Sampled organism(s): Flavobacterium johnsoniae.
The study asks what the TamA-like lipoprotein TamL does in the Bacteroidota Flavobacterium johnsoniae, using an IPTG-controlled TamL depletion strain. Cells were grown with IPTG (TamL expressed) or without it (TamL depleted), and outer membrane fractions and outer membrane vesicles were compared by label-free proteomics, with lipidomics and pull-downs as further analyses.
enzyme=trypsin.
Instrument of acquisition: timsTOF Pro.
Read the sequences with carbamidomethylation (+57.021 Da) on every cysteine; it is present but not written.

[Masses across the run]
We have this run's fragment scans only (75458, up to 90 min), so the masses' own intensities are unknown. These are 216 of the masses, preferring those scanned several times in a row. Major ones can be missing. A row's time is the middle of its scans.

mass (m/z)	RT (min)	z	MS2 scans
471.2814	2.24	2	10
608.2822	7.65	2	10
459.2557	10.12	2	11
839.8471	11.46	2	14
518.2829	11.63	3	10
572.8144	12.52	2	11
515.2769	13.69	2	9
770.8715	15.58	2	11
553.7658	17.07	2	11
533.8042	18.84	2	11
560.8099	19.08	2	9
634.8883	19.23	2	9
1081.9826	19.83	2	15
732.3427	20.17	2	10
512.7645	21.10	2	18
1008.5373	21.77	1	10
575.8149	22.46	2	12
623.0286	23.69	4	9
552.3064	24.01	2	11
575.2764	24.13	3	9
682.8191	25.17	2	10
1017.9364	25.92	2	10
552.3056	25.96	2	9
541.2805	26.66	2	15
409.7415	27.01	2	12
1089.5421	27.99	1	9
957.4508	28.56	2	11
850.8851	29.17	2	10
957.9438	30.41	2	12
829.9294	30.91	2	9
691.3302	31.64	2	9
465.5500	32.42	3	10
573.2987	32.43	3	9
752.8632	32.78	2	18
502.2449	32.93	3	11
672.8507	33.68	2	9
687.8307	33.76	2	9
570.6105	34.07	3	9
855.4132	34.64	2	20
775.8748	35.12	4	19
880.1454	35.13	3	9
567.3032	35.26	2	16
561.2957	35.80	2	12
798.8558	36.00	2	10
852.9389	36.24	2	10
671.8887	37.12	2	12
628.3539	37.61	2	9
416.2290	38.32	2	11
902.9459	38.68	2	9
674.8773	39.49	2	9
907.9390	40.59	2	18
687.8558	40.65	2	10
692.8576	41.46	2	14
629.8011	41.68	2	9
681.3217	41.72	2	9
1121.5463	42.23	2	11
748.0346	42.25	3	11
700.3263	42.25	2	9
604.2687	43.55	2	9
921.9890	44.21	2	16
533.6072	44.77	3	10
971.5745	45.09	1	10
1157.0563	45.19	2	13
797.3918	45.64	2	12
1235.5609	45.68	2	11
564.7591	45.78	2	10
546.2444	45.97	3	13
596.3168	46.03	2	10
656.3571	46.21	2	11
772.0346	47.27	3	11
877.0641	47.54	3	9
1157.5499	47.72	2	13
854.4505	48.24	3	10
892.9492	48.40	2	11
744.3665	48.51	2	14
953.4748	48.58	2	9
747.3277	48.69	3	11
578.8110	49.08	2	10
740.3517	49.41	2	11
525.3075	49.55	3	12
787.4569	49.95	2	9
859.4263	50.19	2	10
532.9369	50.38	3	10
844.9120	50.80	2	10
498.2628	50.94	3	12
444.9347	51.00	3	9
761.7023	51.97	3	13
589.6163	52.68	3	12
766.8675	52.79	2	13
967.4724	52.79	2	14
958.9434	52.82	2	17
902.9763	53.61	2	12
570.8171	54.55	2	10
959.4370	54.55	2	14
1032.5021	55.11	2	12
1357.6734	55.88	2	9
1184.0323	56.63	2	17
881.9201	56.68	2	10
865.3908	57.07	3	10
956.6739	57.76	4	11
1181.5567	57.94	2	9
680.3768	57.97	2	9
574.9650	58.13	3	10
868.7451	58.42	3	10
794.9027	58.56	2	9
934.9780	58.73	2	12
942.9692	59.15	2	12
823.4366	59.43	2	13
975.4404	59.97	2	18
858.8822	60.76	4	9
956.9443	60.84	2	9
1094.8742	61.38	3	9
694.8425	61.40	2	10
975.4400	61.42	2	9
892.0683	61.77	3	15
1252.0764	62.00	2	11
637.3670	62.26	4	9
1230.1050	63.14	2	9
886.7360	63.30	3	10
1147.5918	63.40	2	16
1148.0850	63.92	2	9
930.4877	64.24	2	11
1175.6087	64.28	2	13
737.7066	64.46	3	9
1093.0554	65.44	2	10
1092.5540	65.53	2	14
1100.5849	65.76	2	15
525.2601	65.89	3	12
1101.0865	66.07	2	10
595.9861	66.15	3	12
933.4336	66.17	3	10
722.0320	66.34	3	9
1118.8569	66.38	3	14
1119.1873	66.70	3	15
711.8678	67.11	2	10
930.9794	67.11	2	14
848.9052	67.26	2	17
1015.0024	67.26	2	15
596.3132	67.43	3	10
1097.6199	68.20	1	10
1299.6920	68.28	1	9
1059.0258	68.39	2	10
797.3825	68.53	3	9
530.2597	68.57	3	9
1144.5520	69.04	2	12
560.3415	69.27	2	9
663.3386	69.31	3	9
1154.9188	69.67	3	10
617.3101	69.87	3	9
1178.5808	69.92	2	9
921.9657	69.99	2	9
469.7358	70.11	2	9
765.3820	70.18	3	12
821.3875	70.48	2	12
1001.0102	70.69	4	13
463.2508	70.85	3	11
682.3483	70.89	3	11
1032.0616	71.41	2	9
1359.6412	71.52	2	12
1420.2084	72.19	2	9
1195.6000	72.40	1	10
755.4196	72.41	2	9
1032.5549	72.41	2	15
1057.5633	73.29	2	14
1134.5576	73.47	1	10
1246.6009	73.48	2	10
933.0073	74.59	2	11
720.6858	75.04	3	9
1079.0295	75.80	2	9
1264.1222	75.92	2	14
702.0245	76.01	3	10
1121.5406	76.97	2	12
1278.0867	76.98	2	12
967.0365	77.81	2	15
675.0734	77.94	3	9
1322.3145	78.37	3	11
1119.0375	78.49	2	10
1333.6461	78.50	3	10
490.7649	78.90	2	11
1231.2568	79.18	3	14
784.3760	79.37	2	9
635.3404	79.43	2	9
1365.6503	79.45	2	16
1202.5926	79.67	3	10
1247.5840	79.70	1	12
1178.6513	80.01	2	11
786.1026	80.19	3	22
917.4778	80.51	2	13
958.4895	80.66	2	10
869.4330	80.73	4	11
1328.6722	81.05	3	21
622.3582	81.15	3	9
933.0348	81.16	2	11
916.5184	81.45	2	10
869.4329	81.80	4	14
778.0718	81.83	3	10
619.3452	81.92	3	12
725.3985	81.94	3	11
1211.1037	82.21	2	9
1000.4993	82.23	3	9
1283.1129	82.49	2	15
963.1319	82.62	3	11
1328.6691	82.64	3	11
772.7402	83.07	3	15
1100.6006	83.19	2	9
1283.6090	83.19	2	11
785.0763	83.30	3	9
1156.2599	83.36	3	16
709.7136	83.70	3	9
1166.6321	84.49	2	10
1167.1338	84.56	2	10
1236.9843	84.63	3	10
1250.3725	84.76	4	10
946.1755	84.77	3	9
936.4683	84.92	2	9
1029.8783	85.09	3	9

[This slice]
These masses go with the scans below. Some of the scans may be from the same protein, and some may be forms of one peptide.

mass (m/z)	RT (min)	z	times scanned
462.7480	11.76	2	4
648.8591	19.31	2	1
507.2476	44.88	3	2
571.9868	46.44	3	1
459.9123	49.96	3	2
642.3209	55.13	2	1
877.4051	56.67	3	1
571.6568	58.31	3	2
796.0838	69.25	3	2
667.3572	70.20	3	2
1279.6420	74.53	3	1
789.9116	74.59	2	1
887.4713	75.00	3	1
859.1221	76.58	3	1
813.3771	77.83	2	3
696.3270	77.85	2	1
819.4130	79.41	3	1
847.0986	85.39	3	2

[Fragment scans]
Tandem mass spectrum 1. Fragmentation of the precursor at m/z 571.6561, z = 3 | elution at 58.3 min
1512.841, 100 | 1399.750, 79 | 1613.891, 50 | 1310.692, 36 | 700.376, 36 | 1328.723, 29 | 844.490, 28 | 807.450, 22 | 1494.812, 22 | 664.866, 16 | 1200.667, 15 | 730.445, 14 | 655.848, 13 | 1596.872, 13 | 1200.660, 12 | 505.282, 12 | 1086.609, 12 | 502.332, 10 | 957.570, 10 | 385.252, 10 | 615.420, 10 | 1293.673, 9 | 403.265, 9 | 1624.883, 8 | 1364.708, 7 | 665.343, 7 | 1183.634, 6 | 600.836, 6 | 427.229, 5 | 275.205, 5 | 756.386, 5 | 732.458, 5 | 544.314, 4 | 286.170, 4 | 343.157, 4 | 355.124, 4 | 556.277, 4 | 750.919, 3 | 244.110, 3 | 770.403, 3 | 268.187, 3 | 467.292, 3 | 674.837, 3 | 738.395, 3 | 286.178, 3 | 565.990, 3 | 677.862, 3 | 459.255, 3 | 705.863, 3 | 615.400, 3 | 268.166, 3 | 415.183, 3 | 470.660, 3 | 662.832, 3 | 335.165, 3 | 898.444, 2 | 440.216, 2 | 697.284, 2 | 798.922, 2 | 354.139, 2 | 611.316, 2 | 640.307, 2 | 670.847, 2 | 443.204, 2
Marked peaks:
ion	m/z
y2	275.21
y3	403.27
y4	502.33
y5	615.42
y6	730.45
y7	844.49
y8	957.57
y9	1086.61
y10	1200.66
y10(2+)	600.84
y11	1328.72
y11(2+)	664.87
y12	1399.75
y12(2+)	700.38
y13	1512.84
y14	1613.89
y14(2+)	807.45
b4	385.25
b7	756.39
b12	1310.69
y10-NH3	1183.63
y11-H2O(2+)	655.85
y13-H2O	1494.81
y14-NH3	1596.87
y14-NH3(2+)	798.92
b12-NH3	1293.67
precursor-NH3(3+)	565.99
int TLA-H2O	268.17
int TLA	286.18
int LAQN	427.23
Best candidate: VTLAQNELNDLVQKK (99%)
From: Outer membrane protein beta-barrel domain-containing protein (Fjoh_1789, A5FIZ8)

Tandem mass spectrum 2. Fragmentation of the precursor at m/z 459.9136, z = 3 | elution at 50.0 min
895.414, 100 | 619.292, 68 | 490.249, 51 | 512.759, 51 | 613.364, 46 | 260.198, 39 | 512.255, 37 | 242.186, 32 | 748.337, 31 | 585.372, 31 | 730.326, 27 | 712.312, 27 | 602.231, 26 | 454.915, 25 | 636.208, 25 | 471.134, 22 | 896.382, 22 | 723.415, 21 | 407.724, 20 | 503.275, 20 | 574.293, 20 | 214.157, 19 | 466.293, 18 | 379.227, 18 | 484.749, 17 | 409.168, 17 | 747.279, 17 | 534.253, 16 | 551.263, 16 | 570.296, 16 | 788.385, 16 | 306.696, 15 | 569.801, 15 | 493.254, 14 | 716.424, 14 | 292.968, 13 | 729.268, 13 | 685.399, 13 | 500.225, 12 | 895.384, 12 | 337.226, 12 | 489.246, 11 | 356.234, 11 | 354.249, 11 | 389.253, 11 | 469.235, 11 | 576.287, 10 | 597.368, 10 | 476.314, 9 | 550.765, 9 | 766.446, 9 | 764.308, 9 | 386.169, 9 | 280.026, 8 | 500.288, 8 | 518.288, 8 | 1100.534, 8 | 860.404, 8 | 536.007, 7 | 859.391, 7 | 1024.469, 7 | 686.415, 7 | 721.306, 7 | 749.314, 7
Marked peaks:
ion	m/z
y2	260.20
y4	490.25
y5	619.29
y6	748.34
y7	895.41
y8(2+)	512.26
y2-H2O	242.19
y6-H2O	730.33
b3-H2O	337.23
b5-NH3	613.36
b5-H2O(2+)	306.70
b8-H2O(2+)	493.25
b9-H2O	1100.53
b9-H2O(2+)	550.77
b9-NH3(2+)	551.26
a2	214.16
int LKF	389.25
int KFEE	534.25
Best candidate: QILKFEEDDLK (99%)
From: Outer membrane protein beta-barrel domain-containing protein (Fjoh_1789, A5FIZ8)

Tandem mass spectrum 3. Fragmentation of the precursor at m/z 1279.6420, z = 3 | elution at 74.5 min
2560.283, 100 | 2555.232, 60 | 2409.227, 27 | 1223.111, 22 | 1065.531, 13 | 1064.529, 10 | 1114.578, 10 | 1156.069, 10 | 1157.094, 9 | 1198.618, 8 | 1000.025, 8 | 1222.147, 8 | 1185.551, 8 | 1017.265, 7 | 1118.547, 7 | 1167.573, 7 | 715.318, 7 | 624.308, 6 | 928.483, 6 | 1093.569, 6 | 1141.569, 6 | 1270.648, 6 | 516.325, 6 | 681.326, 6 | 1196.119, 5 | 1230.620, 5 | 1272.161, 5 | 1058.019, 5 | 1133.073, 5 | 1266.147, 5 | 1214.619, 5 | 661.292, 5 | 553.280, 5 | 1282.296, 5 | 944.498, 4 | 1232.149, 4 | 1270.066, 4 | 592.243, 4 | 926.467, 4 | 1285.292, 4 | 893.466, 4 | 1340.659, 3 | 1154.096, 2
Marked peaks: none made
Best candidate: unknown

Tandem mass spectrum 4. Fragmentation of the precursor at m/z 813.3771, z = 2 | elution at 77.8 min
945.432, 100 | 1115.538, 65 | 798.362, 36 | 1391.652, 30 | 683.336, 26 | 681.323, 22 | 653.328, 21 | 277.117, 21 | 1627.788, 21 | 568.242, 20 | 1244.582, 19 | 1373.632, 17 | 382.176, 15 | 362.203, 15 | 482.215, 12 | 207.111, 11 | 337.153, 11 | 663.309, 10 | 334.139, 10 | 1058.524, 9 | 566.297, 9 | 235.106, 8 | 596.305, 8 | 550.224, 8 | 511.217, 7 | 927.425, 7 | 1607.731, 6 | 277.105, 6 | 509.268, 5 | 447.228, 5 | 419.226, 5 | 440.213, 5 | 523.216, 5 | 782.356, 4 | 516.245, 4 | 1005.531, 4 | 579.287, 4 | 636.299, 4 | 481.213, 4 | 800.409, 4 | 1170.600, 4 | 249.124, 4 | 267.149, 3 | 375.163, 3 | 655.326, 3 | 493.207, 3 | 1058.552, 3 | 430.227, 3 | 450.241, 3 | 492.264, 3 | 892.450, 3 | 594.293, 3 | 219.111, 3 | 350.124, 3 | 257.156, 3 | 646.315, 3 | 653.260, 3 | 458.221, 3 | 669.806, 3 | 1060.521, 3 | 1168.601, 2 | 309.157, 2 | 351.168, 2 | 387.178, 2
Marked peaks:
ion	m/z
y3	362.20
y4	509.27
y5	596.31
y6	683.34
y7	798.36
y8	945.43
y9	1058.52
y10	1115.54
y11	1244.58
y12	1391.65
b2	235.11
b3	382.18
b4	511.22
b5	568.24
b6	681.32
y8-H2O	927.43
y12-H2O	1373.63
b4-H2O	493.21
b5-H2O	550.22
b6-H2O	663.31
a2	207.11
a6	653.33
int FE-CO	249.12
int FE	277.12
int FEG	334.14
Best candidate: SFFEGIFDSSFSQK (99%)
From: UspA domain protein (Fjoh_2708, A5FGE1)
Further peaks fit a co-eluting peptide: TGEAVYLDFAAAIER (2+, m/z 813.41): b5 458.22, y8 892.45, y9 1005.53, y10 1168.60

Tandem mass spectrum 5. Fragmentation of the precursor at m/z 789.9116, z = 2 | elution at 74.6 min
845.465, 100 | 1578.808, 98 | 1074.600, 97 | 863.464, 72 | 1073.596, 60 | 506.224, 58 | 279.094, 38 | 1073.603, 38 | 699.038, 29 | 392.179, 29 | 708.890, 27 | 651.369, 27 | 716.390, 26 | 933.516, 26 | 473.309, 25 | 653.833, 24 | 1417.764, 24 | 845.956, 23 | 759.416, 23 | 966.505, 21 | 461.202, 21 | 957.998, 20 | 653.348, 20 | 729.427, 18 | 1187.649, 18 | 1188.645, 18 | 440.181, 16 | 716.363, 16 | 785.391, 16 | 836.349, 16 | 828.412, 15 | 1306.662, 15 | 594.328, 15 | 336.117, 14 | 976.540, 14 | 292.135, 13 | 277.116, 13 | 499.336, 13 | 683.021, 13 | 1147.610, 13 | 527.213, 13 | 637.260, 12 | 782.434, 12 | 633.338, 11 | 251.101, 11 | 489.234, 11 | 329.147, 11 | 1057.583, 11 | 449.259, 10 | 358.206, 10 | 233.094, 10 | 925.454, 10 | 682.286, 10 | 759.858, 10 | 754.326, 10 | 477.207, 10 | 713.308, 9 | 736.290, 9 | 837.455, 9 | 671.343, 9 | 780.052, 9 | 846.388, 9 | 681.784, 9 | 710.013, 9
Marked peaks:
ion	m/z
y4	473.31
y6	716.39
y7	863.46
y8	976.54
y9	1073.60
y10	1187.65
y10(2+)	594.33
b2	279.09
b3	392.18
b4	506.22
b6	716.36
y7-H2O	845.47
b7-NH3	846.39
a2	251.10
precursor	1578.81
y10 M+1	1188.65
Best candidate: YDLNPLFQDNLVK (99%)
From: Outer membrane protein beta-barrel domain-containing protein (Fjoh_1789, A5FIZ8)

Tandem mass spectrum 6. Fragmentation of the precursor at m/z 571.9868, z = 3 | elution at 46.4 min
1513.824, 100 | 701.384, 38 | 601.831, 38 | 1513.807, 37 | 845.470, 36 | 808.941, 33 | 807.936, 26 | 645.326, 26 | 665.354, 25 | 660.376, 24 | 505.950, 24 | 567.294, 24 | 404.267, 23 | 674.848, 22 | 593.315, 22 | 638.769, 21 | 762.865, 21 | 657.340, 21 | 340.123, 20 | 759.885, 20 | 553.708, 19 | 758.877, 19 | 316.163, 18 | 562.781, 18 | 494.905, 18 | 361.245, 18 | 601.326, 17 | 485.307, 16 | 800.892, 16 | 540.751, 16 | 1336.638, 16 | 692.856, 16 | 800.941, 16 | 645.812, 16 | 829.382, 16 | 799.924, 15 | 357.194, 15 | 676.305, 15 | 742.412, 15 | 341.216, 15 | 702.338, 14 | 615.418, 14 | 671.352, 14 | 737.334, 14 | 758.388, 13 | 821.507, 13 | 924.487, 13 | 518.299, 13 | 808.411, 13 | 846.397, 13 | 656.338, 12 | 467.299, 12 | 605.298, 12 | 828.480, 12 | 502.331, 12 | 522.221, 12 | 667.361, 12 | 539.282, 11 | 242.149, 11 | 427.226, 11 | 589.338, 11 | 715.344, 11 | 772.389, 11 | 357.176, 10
Against scan 1, this peptide measures about 0.99 Da heavier. Recurring here: scan 1's y4 and y5. Shifted by that mass, divided by the ion's charge: scan 1's y7 to 845.47, y10(2+) to 601.33, y11(2+) to 665.35, y13 to 1513.82, y14(2+) to 807.94.
Marked peaks:
ion	m/z
y4	502.33
y5	615.42
y7	845.47
y10(2+)	601.33
y11(2+)	665.35
y13	1513.82
y14(2+)	807.94
y4-NH3	485.31
int LVQ	341.22
int NEL	357.18
int LAQN	427.23
Best candidate: VTLAQNELN[Deamidated]DLVQKK (95%)
From: Outer membrane protein beta-barrel domain-containing protein (Fjoh_1789, A5FIZ8)

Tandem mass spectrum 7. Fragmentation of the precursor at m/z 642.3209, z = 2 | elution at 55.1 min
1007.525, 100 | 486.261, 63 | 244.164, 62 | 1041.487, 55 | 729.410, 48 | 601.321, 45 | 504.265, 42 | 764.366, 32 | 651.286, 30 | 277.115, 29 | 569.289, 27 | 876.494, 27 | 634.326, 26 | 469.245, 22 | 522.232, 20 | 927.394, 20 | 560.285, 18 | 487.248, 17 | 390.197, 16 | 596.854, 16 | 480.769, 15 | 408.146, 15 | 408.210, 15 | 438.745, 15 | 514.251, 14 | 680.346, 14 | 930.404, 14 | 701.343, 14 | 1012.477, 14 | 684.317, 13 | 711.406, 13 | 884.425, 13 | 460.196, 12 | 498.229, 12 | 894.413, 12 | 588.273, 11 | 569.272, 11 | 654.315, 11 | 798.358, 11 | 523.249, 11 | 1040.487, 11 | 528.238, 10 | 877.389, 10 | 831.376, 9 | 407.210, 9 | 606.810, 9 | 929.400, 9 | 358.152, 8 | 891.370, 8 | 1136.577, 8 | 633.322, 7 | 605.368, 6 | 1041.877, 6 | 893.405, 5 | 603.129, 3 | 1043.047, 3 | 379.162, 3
Marked peaks:
ion	m/z
y2	244.16
y5	601.32
y6	729.41
y7	876.49
y7(2+)	438.75
y8	1007.53
y8(2+)	504.27
y9	1136.58
b2	277.12
b6	798.36
b7	927.39
b8	1040.49
b9(2+)	569.27
y6-H2O	711.41
a8	1012.48
precursor-H2O(2+)	633.32
int MFK	407.21
int KDEI	486.26
Best candidate: FEMFKDEIPK (99%)
From: UspA domain protein (Fjoh_2708, A5FGE1)

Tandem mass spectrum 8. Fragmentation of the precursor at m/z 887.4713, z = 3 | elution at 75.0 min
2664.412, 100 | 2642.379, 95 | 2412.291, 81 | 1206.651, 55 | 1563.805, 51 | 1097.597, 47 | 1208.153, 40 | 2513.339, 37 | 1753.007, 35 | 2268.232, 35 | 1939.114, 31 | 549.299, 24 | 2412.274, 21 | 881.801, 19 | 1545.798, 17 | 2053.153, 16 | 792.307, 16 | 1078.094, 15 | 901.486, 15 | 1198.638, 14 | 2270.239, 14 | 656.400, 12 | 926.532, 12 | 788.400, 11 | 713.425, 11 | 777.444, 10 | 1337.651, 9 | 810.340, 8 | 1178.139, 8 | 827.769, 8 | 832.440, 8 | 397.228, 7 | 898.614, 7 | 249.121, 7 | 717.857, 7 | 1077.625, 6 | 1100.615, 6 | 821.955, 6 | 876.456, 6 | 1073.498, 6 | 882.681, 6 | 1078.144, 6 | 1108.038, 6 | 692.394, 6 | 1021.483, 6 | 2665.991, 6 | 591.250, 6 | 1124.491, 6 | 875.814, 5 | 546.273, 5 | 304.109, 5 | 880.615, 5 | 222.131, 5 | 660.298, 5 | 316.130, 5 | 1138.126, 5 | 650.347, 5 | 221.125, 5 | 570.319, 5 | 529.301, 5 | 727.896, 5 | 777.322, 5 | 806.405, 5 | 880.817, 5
Marked peaks:
ion	m/z
y5	529.30
y7	788.40
y8	901.49
y10	1097.60
y10(2+)	549.30
y16	1753.01
y17(2+)	926.53
y18	1939.11
y19	2053.15
y21	2268.23
y22(2+)	1178.14
y23	2412.27
y23(2+)	1206.65
y24	2513.34
b2	249.12
b10	1021.48
b15	1563.81
b6-NH3	591.25
b8-NH3	792.31
b15-H2O	1545.80
a2	221.13
precursor-NH3(3+)	881.80
Best candidate: FTGSNTNSVISEVKVPVLCVPVDAK (99%)
From: UspA domain protein (Fjoh_2708, A5FGE1)

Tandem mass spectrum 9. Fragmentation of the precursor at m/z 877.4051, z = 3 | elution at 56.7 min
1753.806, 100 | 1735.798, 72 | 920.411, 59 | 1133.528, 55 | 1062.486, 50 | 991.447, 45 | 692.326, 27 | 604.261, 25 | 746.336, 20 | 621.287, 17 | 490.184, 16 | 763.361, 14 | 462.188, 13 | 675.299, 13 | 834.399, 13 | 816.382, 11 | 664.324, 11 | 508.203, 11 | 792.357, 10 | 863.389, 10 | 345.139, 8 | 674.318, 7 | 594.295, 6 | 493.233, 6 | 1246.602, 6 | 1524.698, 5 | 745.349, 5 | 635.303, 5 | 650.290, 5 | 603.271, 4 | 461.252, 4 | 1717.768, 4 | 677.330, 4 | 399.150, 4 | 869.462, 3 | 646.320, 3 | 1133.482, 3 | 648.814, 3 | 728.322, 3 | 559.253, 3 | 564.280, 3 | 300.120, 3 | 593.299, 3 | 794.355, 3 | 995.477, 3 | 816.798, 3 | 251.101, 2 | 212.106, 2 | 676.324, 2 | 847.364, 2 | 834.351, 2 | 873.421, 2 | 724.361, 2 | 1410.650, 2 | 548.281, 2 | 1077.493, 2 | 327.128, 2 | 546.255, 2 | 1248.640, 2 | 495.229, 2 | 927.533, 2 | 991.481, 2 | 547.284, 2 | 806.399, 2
Marked peaks:
ion	m/z
y10(2+)	635.30
y11(2+)	692.33
b3	345.14
b7	873.42
b13(2+)	745.35
b3-H2O	327.13
b15-CH4SO	1735.80
Best candidate: SQEIWQTATDSNKYM[Oxidation]NEGWLGR (35%)
From: Twin-arginine translocation pathway signal sequence domain protein (Fjoh_0518, A5FML7), if the peptide is right

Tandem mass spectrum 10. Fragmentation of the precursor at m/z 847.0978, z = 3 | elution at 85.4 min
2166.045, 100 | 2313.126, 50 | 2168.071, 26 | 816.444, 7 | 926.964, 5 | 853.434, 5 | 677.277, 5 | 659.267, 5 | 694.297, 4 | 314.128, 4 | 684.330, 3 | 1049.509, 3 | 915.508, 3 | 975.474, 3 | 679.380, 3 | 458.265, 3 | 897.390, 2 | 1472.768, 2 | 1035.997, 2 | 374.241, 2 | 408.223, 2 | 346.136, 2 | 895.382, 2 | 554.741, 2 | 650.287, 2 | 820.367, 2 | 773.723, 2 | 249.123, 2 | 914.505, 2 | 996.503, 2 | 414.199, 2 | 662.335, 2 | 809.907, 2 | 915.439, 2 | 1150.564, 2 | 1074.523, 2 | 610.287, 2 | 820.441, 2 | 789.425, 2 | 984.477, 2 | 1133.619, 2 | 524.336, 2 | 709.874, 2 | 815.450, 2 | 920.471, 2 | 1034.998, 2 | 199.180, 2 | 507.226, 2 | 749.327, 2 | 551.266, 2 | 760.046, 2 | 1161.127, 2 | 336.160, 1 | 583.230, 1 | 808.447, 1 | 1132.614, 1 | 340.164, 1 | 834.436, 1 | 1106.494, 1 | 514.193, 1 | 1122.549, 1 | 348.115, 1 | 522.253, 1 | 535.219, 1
Marked peaks:
ion	m/z
y7	815.45
y7(2+)	408.22
y8	914.51
y10	1132.61
y13(2+)	709.87
y15(2+)	809.91
y16(2+)	853.43
y17(2+)	926.96
y18(2+)	984.48
y19(2+)	1035.00
y20	2166.05
y21	2313.13
b3	374.24
b7	834.44
y14-NH3	1472.77
y18-H2O(2+)	975.47
y20-H2O(2+)	1074.52
a2	199.18
int PTDFSE	677.28
y10 M+1	1133.62
Best candidate: ILFPTDFSEAATNAFVHALEFAK (99%)
From: UspA domain protein (Fjoh_2708, A5FGE1)

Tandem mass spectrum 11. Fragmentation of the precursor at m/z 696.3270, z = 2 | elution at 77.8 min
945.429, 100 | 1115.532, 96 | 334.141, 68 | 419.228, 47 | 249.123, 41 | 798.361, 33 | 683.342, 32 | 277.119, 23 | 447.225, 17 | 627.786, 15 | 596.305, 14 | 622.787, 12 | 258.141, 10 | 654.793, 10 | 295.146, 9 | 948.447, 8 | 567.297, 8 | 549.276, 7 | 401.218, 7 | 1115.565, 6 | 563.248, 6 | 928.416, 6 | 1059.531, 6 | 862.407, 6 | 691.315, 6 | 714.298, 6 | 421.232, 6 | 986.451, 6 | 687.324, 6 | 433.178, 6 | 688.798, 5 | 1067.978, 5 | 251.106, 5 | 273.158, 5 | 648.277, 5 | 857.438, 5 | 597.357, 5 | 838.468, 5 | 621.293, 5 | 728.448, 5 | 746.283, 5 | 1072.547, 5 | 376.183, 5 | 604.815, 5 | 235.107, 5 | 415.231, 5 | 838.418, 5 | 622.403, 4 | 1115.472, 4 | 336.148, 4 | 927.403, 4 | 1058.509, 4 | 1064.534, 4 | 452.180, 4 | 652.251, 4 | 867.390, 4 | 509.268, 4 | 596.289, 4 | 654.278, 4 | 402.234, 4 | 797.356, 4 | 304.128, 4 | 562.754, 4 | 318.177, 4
Against scan 4, the neutral mass is about 234.10 Da lighter. Shared peaks include that scan's y4, y5, y6, y7, y8, y9 and y10. Shifted by that mass: scan 4's b4 to 277.12 (b2 here), b5 to 334.14 (b3 here), b6 to 447.23 (b4 here).
Marked peaks:
ion	m/z
y4	509.27
y5	596.31
y6	683.34
y7	798.36
y8	945.43
y9	1058.51
y10	1115.53
y11(2+)	622.79
b2	277.12
b3	334.14
b4	447.23
y2-NH3	258.14
y8-H2O	927.40
y8-NH3	928.42
y10-H2O(2+)	549.28
b6-H2O	691.32
a2	249.12
a4	419.23
precursor-H2O(2+)	687.32
int SF	235.11
int IFD	376.18
Best candidate: FEGIFDSSFSQK (99%)
From: UspA domain protein (Fjoh_2708, A5FGE1)

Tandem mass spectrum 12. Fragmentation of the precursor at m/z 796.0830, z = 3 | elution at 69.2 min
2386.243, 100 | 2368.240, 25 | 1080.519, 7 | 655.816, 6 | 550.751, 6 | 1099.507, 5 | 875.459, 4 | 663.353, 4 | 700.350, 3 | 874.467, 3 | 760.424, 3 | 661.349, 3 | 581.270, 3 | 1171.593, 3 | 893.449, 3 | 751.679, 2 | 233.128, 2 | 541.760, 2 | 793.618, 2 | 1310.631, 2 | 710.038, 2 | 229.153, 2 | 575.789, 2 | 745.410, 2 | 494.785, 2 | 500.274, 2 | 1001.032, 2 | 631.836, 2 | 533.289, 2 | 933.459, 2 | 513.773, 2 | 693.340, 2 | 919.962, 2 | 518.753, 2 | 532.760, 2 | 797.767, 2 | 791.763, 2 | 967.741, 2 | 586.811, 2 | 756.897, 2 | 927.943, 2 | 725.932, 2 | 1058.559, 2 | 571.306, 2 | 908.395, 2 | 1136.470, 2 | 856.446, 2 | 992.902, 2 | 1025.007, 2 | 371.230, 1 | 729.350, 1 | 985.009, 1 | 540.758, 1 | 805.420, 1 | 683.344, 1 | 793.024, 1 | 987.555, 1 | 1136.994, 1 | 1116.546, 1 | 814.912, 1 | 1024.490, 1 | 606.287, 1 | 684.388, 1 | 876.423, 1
Marked peaks:
ion	m/z
y5	533.29
y6	661.35
y7	760.42
y8	874.47
y9	987.56
b6	700.35
b13(2+)	756.90
y8-H2O	856.45
b11-H2O	1310.63
b11-H2O(2+)	655.82
precursor	2386.24
Best candidate: EEKEALKEEIEAINVQLSEGK (90%)
From: Outer membrane protein beta-barrel domain-containing protein (Fjoh_1789, A5FIZ8)

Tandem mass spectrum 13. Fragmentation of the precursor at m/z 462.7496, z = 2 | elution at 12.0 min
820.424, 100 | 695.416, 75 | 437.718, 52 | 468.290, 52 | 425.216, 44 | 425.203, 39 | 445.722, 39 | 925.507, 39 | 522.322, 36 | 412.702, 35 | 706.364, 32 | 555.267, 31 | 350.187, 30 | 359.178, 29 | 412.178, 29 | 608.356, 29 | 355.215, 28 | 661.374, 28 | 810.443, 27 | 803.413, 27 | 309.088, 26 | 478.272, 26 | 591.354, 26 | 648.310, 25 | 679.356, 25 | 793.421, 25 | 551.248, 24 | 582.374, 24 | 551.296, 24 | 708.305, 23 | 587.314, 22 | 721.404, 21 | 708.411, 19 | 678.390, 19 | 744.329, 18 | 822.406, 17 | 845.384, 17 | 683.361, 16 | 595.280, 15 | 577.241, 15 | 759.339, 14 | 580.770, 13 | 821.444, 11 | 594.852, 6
Marked peaks:
ion	m/z
y3	355.22
y4	468.29
y6	695.42
y7	810.44
y6-NH3	678.39
y7-NH3	793.42
Best candidate: NDNLLHAK (98%)
From: Outer membrane protein beta-barrel domain-containing protein (Fjoh_1789, A5FIZ8)

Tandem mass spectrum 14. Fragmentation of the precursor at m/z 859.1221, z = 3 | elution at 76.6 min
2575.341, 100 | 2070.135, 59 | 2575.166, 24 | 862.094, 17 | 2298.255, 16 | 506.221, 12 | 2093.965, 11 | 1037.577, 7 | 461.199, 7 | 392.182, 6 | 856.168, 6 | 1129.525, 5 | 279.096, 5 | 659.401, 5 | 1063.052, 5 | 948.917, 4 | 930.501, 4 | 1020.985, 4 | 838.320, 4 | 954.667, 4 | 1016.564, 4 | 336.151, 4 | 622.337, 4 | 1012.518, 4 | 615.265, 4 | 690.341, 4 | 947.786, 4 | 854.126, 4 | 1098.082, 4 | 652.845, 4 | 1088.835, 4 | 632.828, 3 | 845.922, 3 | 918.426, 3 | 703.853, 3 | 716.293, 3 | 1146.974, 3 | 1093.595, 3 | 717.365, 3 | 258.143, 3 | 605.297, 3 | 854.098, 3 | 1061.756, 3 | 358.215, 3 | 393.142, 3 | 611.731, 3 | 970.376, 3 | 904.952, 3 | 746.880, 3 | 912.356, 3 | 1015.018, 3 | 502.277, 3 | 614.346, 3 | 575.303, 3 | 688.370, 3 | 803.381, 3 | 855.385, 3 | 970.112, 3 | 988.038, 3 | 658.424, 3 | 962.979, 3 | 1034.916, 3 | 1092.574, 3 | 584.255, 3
Against scan 5, this peptide measures about 996.54 Da heavier. Shared peaks include scan 5's b2, b3 and b4. Moved by the same mass: that scan's y9 to 2070.14 (y18 here).
Marked peaks:
ion	m/z
y6	658.42
y16(2+)	930.50
y18	2070.14
b2	279.10
b3	392.18
b4	506.22
precursor	2575.34
int SLG	258.14
int PLF	358.22
Best candidate: YDLNPLFQDNLVKENNISLGLR (60%)
From: Outer membrane protein beta-barrel domain-containing protein (Fjoh_1789, A5FIZ8), if the peptide is right

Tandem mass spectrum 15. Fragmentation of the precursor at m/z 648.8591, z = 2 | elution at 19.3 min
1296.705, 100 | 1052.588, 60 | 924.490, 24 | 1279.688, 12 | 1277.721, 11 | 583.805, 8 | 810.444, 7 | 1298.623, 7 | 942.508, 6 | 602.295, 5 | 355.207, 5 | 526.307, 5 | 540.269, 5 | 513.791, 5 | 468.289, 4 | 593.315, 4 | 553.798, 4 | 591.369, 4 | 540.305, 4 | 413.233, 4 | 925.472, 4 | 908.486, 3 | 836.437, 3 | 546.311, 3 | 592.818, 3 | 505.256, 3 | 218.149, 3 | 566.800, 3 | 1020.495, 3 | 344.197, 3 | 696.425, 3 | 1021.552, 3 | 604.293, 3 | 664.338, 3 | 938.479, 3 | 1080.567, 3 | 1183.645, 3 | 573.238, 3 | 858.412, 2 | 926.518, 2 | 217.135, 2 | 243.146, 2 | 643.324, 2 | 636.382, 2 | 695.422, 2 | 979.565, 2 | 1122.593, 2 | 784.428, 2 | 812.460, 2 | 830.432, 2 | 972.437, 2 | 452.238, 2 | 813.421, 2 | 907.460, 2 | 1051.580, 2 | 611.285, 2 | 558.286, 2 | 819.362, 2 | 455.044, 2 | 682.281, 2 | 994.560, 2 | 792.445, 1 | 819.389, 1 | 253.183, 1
Relative to scan 13, this peptide measures about 372.22 Da heavier. The peaks in common include that scan's y3, y4, y6 and y7.
Marked peaks:
ion	m/z
y2	218.15
y3	355.21
y4	468.29
y6	695.42
y7	810.44
y8	924.49
y9	1052.59
b5	602.30
b8	942.51
y7-H2O	792.45
y8-NH3	907.46
y10-NH3(2+)	583.81
b8-NH3	925.47
b10-H2O(2+)	566.80
a2	217.14
precursor	1296.71
Best candidate: LMKNDNLLHAK (99%)
From: Outer membrane protein beta-barrel domain-containing protein (Fjoh_1789, A5FIZ8)

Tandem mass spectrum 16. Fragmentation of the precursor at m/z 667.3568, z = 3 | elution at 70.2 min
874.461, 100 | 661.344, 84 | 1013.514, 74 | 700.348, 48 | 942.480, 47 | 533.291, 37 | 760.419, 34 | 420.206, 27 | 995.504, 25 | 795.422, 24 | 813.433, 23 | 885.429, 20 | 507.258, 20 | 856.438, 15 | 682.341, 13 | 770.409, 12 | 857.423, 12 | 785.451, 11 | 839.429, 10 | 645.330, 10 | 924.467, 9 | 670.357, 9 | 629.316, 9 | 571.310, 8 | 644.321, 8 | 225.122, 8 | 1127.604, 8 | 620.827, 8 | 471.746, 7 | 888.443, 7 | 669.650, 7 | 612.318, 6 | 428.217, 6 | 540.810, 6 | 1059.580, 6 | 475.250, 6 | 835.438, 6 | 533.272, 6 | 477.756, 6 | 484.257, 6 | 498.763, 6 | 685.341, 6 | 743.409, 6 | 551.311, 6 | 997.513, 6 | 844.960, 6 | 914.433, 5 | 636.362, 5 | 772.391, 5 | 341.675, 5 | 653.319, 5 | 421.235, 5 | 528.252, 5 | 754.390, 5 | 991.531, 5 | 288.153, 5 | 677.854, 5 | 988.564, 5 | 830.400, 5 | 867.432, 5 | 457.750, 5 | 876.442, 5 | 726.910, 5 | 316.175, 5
Against scan 12, this peptide measures about 386.18 Da lighter. The peaks in common include that scan's y5, y6, y7 and y8.
Marked peaks:
ion	m/z
y4	420.21
y5	533.29
y6	661.34
y7	760.42
y8	874.46
b5	571.31
b6	700.35
b7	813.43
b8	942.48
b8(2+)	471.75
b9	1013.51
b9(2+)	507.26
b11(2+)	620.83
b12(2+)	670.36
y6-NH3	644.32
y8-H2O	856.44
y8-NH3	857.42
y15-NH3(2+)	835.44
b6-H2O	682.34
b6-H2O(2+)	341.68
b7-H2O	795.42
b8-H2O	924.47
b9-H2O	995.50
b11-NH3(2+)	612.32
Best candidate: EALKEEIEAINVQLSEGK (99%)
From: Outer membrane protein beta-barrel domain-containing protein (Fjoh_1789, A5FIZ8)

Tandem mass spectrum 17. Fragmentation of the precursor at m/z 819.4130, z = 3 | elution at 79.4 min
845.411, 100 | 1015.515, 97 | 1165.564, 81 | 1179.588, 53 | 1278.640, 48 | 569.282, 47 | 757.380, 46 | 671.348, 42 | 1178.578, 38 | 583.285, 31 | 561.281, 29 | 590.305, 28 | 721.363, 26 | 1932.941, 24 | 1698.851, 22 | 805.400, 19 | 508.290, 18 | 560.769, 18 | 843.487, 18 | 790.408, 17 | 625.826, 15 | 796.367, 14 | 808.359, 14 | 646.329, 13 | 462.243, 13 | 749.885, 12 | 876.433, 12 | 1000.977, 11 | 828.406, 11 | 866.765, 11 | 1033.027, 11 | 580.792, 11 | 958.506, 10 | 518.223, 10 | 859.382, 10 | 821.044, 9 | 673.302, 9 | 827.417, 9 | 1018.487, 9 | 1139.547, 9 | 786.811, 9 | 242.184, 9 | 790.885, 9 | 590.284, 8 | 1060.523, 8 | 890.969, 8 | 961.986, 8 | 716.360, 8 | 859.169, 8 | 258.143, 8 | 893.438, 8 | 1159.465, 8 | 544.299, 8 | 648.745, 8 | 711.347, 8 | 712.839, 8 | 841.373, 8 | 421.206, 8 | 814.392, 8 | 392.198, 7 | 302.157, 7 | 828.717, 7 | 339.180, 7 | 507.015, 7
Marked peaks:
ion	m/z
y4	508.29
y5	671.35
y7	845.41
y8	958.51
y9	1015.52
y10	1178.58
y11(2+)	646.33
b2	242.18
b7	790.41
b9	1018.49
b10	1165.56
b10(2+)	583.29
b11	1278.64
b12(2+)	721.36
b15	1698.85
b16(2+)	893.44
y7-H2O	827.42
y10-H2O(2+)	580.79
y12-NH3(2+)	711.35
b12-NH3(2+)	712.84
int GLS	258.14
int YGLS	421.21
y10 M+1	1179.59
Best candidate: IKGDYNVNNFIYGLSSYIGYR (99%)
From: Outer membrane protein beta-barrel domain-containing protein (Fjoh_1789, A5FIZ8)

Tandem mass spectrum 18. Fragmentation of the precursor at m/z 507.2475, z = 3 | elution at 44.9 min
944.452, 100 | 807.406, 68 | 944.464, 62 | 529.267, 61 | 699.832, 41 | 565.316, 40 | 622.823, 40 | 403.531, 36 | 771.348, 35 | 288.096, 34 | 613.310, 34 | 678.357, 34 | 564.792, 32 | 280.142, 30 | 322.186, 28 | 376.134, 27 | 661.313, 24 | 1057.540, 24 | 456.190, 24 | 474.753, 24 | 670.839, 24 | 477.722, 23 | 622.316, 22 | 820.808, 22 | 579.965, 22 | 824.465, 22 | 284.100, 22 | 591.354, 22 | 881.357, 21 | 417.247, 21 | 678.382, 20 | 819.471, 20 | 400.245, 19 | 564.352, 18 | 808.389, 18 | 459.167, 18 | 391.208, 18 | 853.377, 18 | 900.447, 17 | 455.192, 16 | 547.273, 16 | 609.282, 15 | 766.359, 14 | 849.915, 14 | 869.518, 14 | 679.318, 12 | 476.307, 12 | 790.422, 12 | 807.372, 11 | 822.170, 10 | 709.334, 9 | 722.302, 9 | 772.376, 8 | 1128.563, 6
Marked peaks:
ion	m/z
y3	417.25
y5	678.36
y6	807.41
y7	944.46
y8	1057.54
y8(2+)	529.27
y9	1128.56
y9(2+)	564.79
y10-NH3(2+)	613.31
int AIH	322.19
Best candidate: NYNAIHENFEIR (99%)
From: Transcriptional regulator, TetR family (SAMN05444388_101685, A0A1M5H387)

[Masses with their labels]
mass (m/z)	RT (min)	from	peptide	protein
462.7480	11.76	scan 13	NDNLLHAK	Outer membrane protein beta-barrel domain-containing protein (A5FIZ8)
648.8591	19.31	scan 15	LMKNDNLLHAK	Outer membrane protein beta-barrel domain-containing protein (A5FIZ8)
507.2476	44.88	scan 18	NYNAIHENFEIR	Transcriptional regulator, TetR family (A0A1M5H387)
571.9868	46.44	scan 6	VTLAQNELN[Deamidated]DLVQKK	Outer membrane protein beta-barrel domain-containing protein (A5FIZ8)
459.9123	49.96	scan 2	QILKFEEDDLK	Outer membrane protein beta-barrel domain-containing protein (A5FIZ8)
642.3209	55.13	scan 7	FEMFKDEIPK	UspA domain protein (A5FGE1)
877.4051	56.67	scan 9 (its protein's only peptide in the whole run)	SQEIWQTATDSNKYM[Oxidation]NEGWLGR (only a guess)	Twin-arginine translocation pathway signal sequence domain protein (A5FML7), if the peptide is right (rests on one peptide)
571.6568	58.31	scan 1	VTLAQNELNDLVQKK	Outer membrane protein beta-barrel domain-containing protein (A5FIZ8)
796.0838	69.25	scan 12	EEKEALKEEIEAINVQLSEGK	Outer membrane protein beta-barrel domain-containing protein (A5FIZ8)
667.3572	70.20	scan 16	EALKEEIEAINVQLSEGK	Outer membrane protein beta-barrel domain-containing protein (A5FIZ8)
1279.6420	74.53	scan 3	unassigned	-
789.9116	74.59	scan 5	YDLNPLFQDNLVK	Outer membrane protein beta-barrel domain-containing protein (A5FIZ8)
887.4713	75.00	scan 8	FTGSNTNSVISEVKVPVLCVPVDAK	UspA domain protein (A5FGE1)
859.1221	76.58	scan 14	YDLNPLFQDNLVKENNISLGLR (uncertain)	Outer membrane protein beta-barrel domain-containing protein (A5FIZ8), if the peptide is right
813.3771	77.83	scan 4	SFFEGIFDSSFSQK	UspA domain protein (A5FGE1)
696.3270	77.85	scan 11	FEGIFDSSFSQK	UspA domain protein (A5FGE1)
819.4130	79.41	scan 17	IKGDYNVNNFIYGLSSYIGYR	Outer membrane protein beta-barrel domain-containing protein (A5FIZ8)
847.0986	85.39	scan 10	ILFPTDFSEAATNAFVHALEFAK	UspA domain protein (A5FGE1)

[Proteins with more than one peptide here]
- Scans 1, 2, 5, 6, 12, 13, 15, 16 and 17: 8 peptides of Outer membrane protein beta-barrel domain-containing protein (Fjoh_1789, A5FIZ8). These scans cover residues 42-62, 87-101, 176-186, 274-284, 289-309 and 317-329 of its 342 residues. Scan 14 may belong here too.
- Scans 4, 7, 8, 10 and 11: 5 peptides of UspA domain protein (Fjoh_2708, A5FGE1). These scans cover residues 4-26, 64-73, 127-151 and 249-262 of its 277 residues.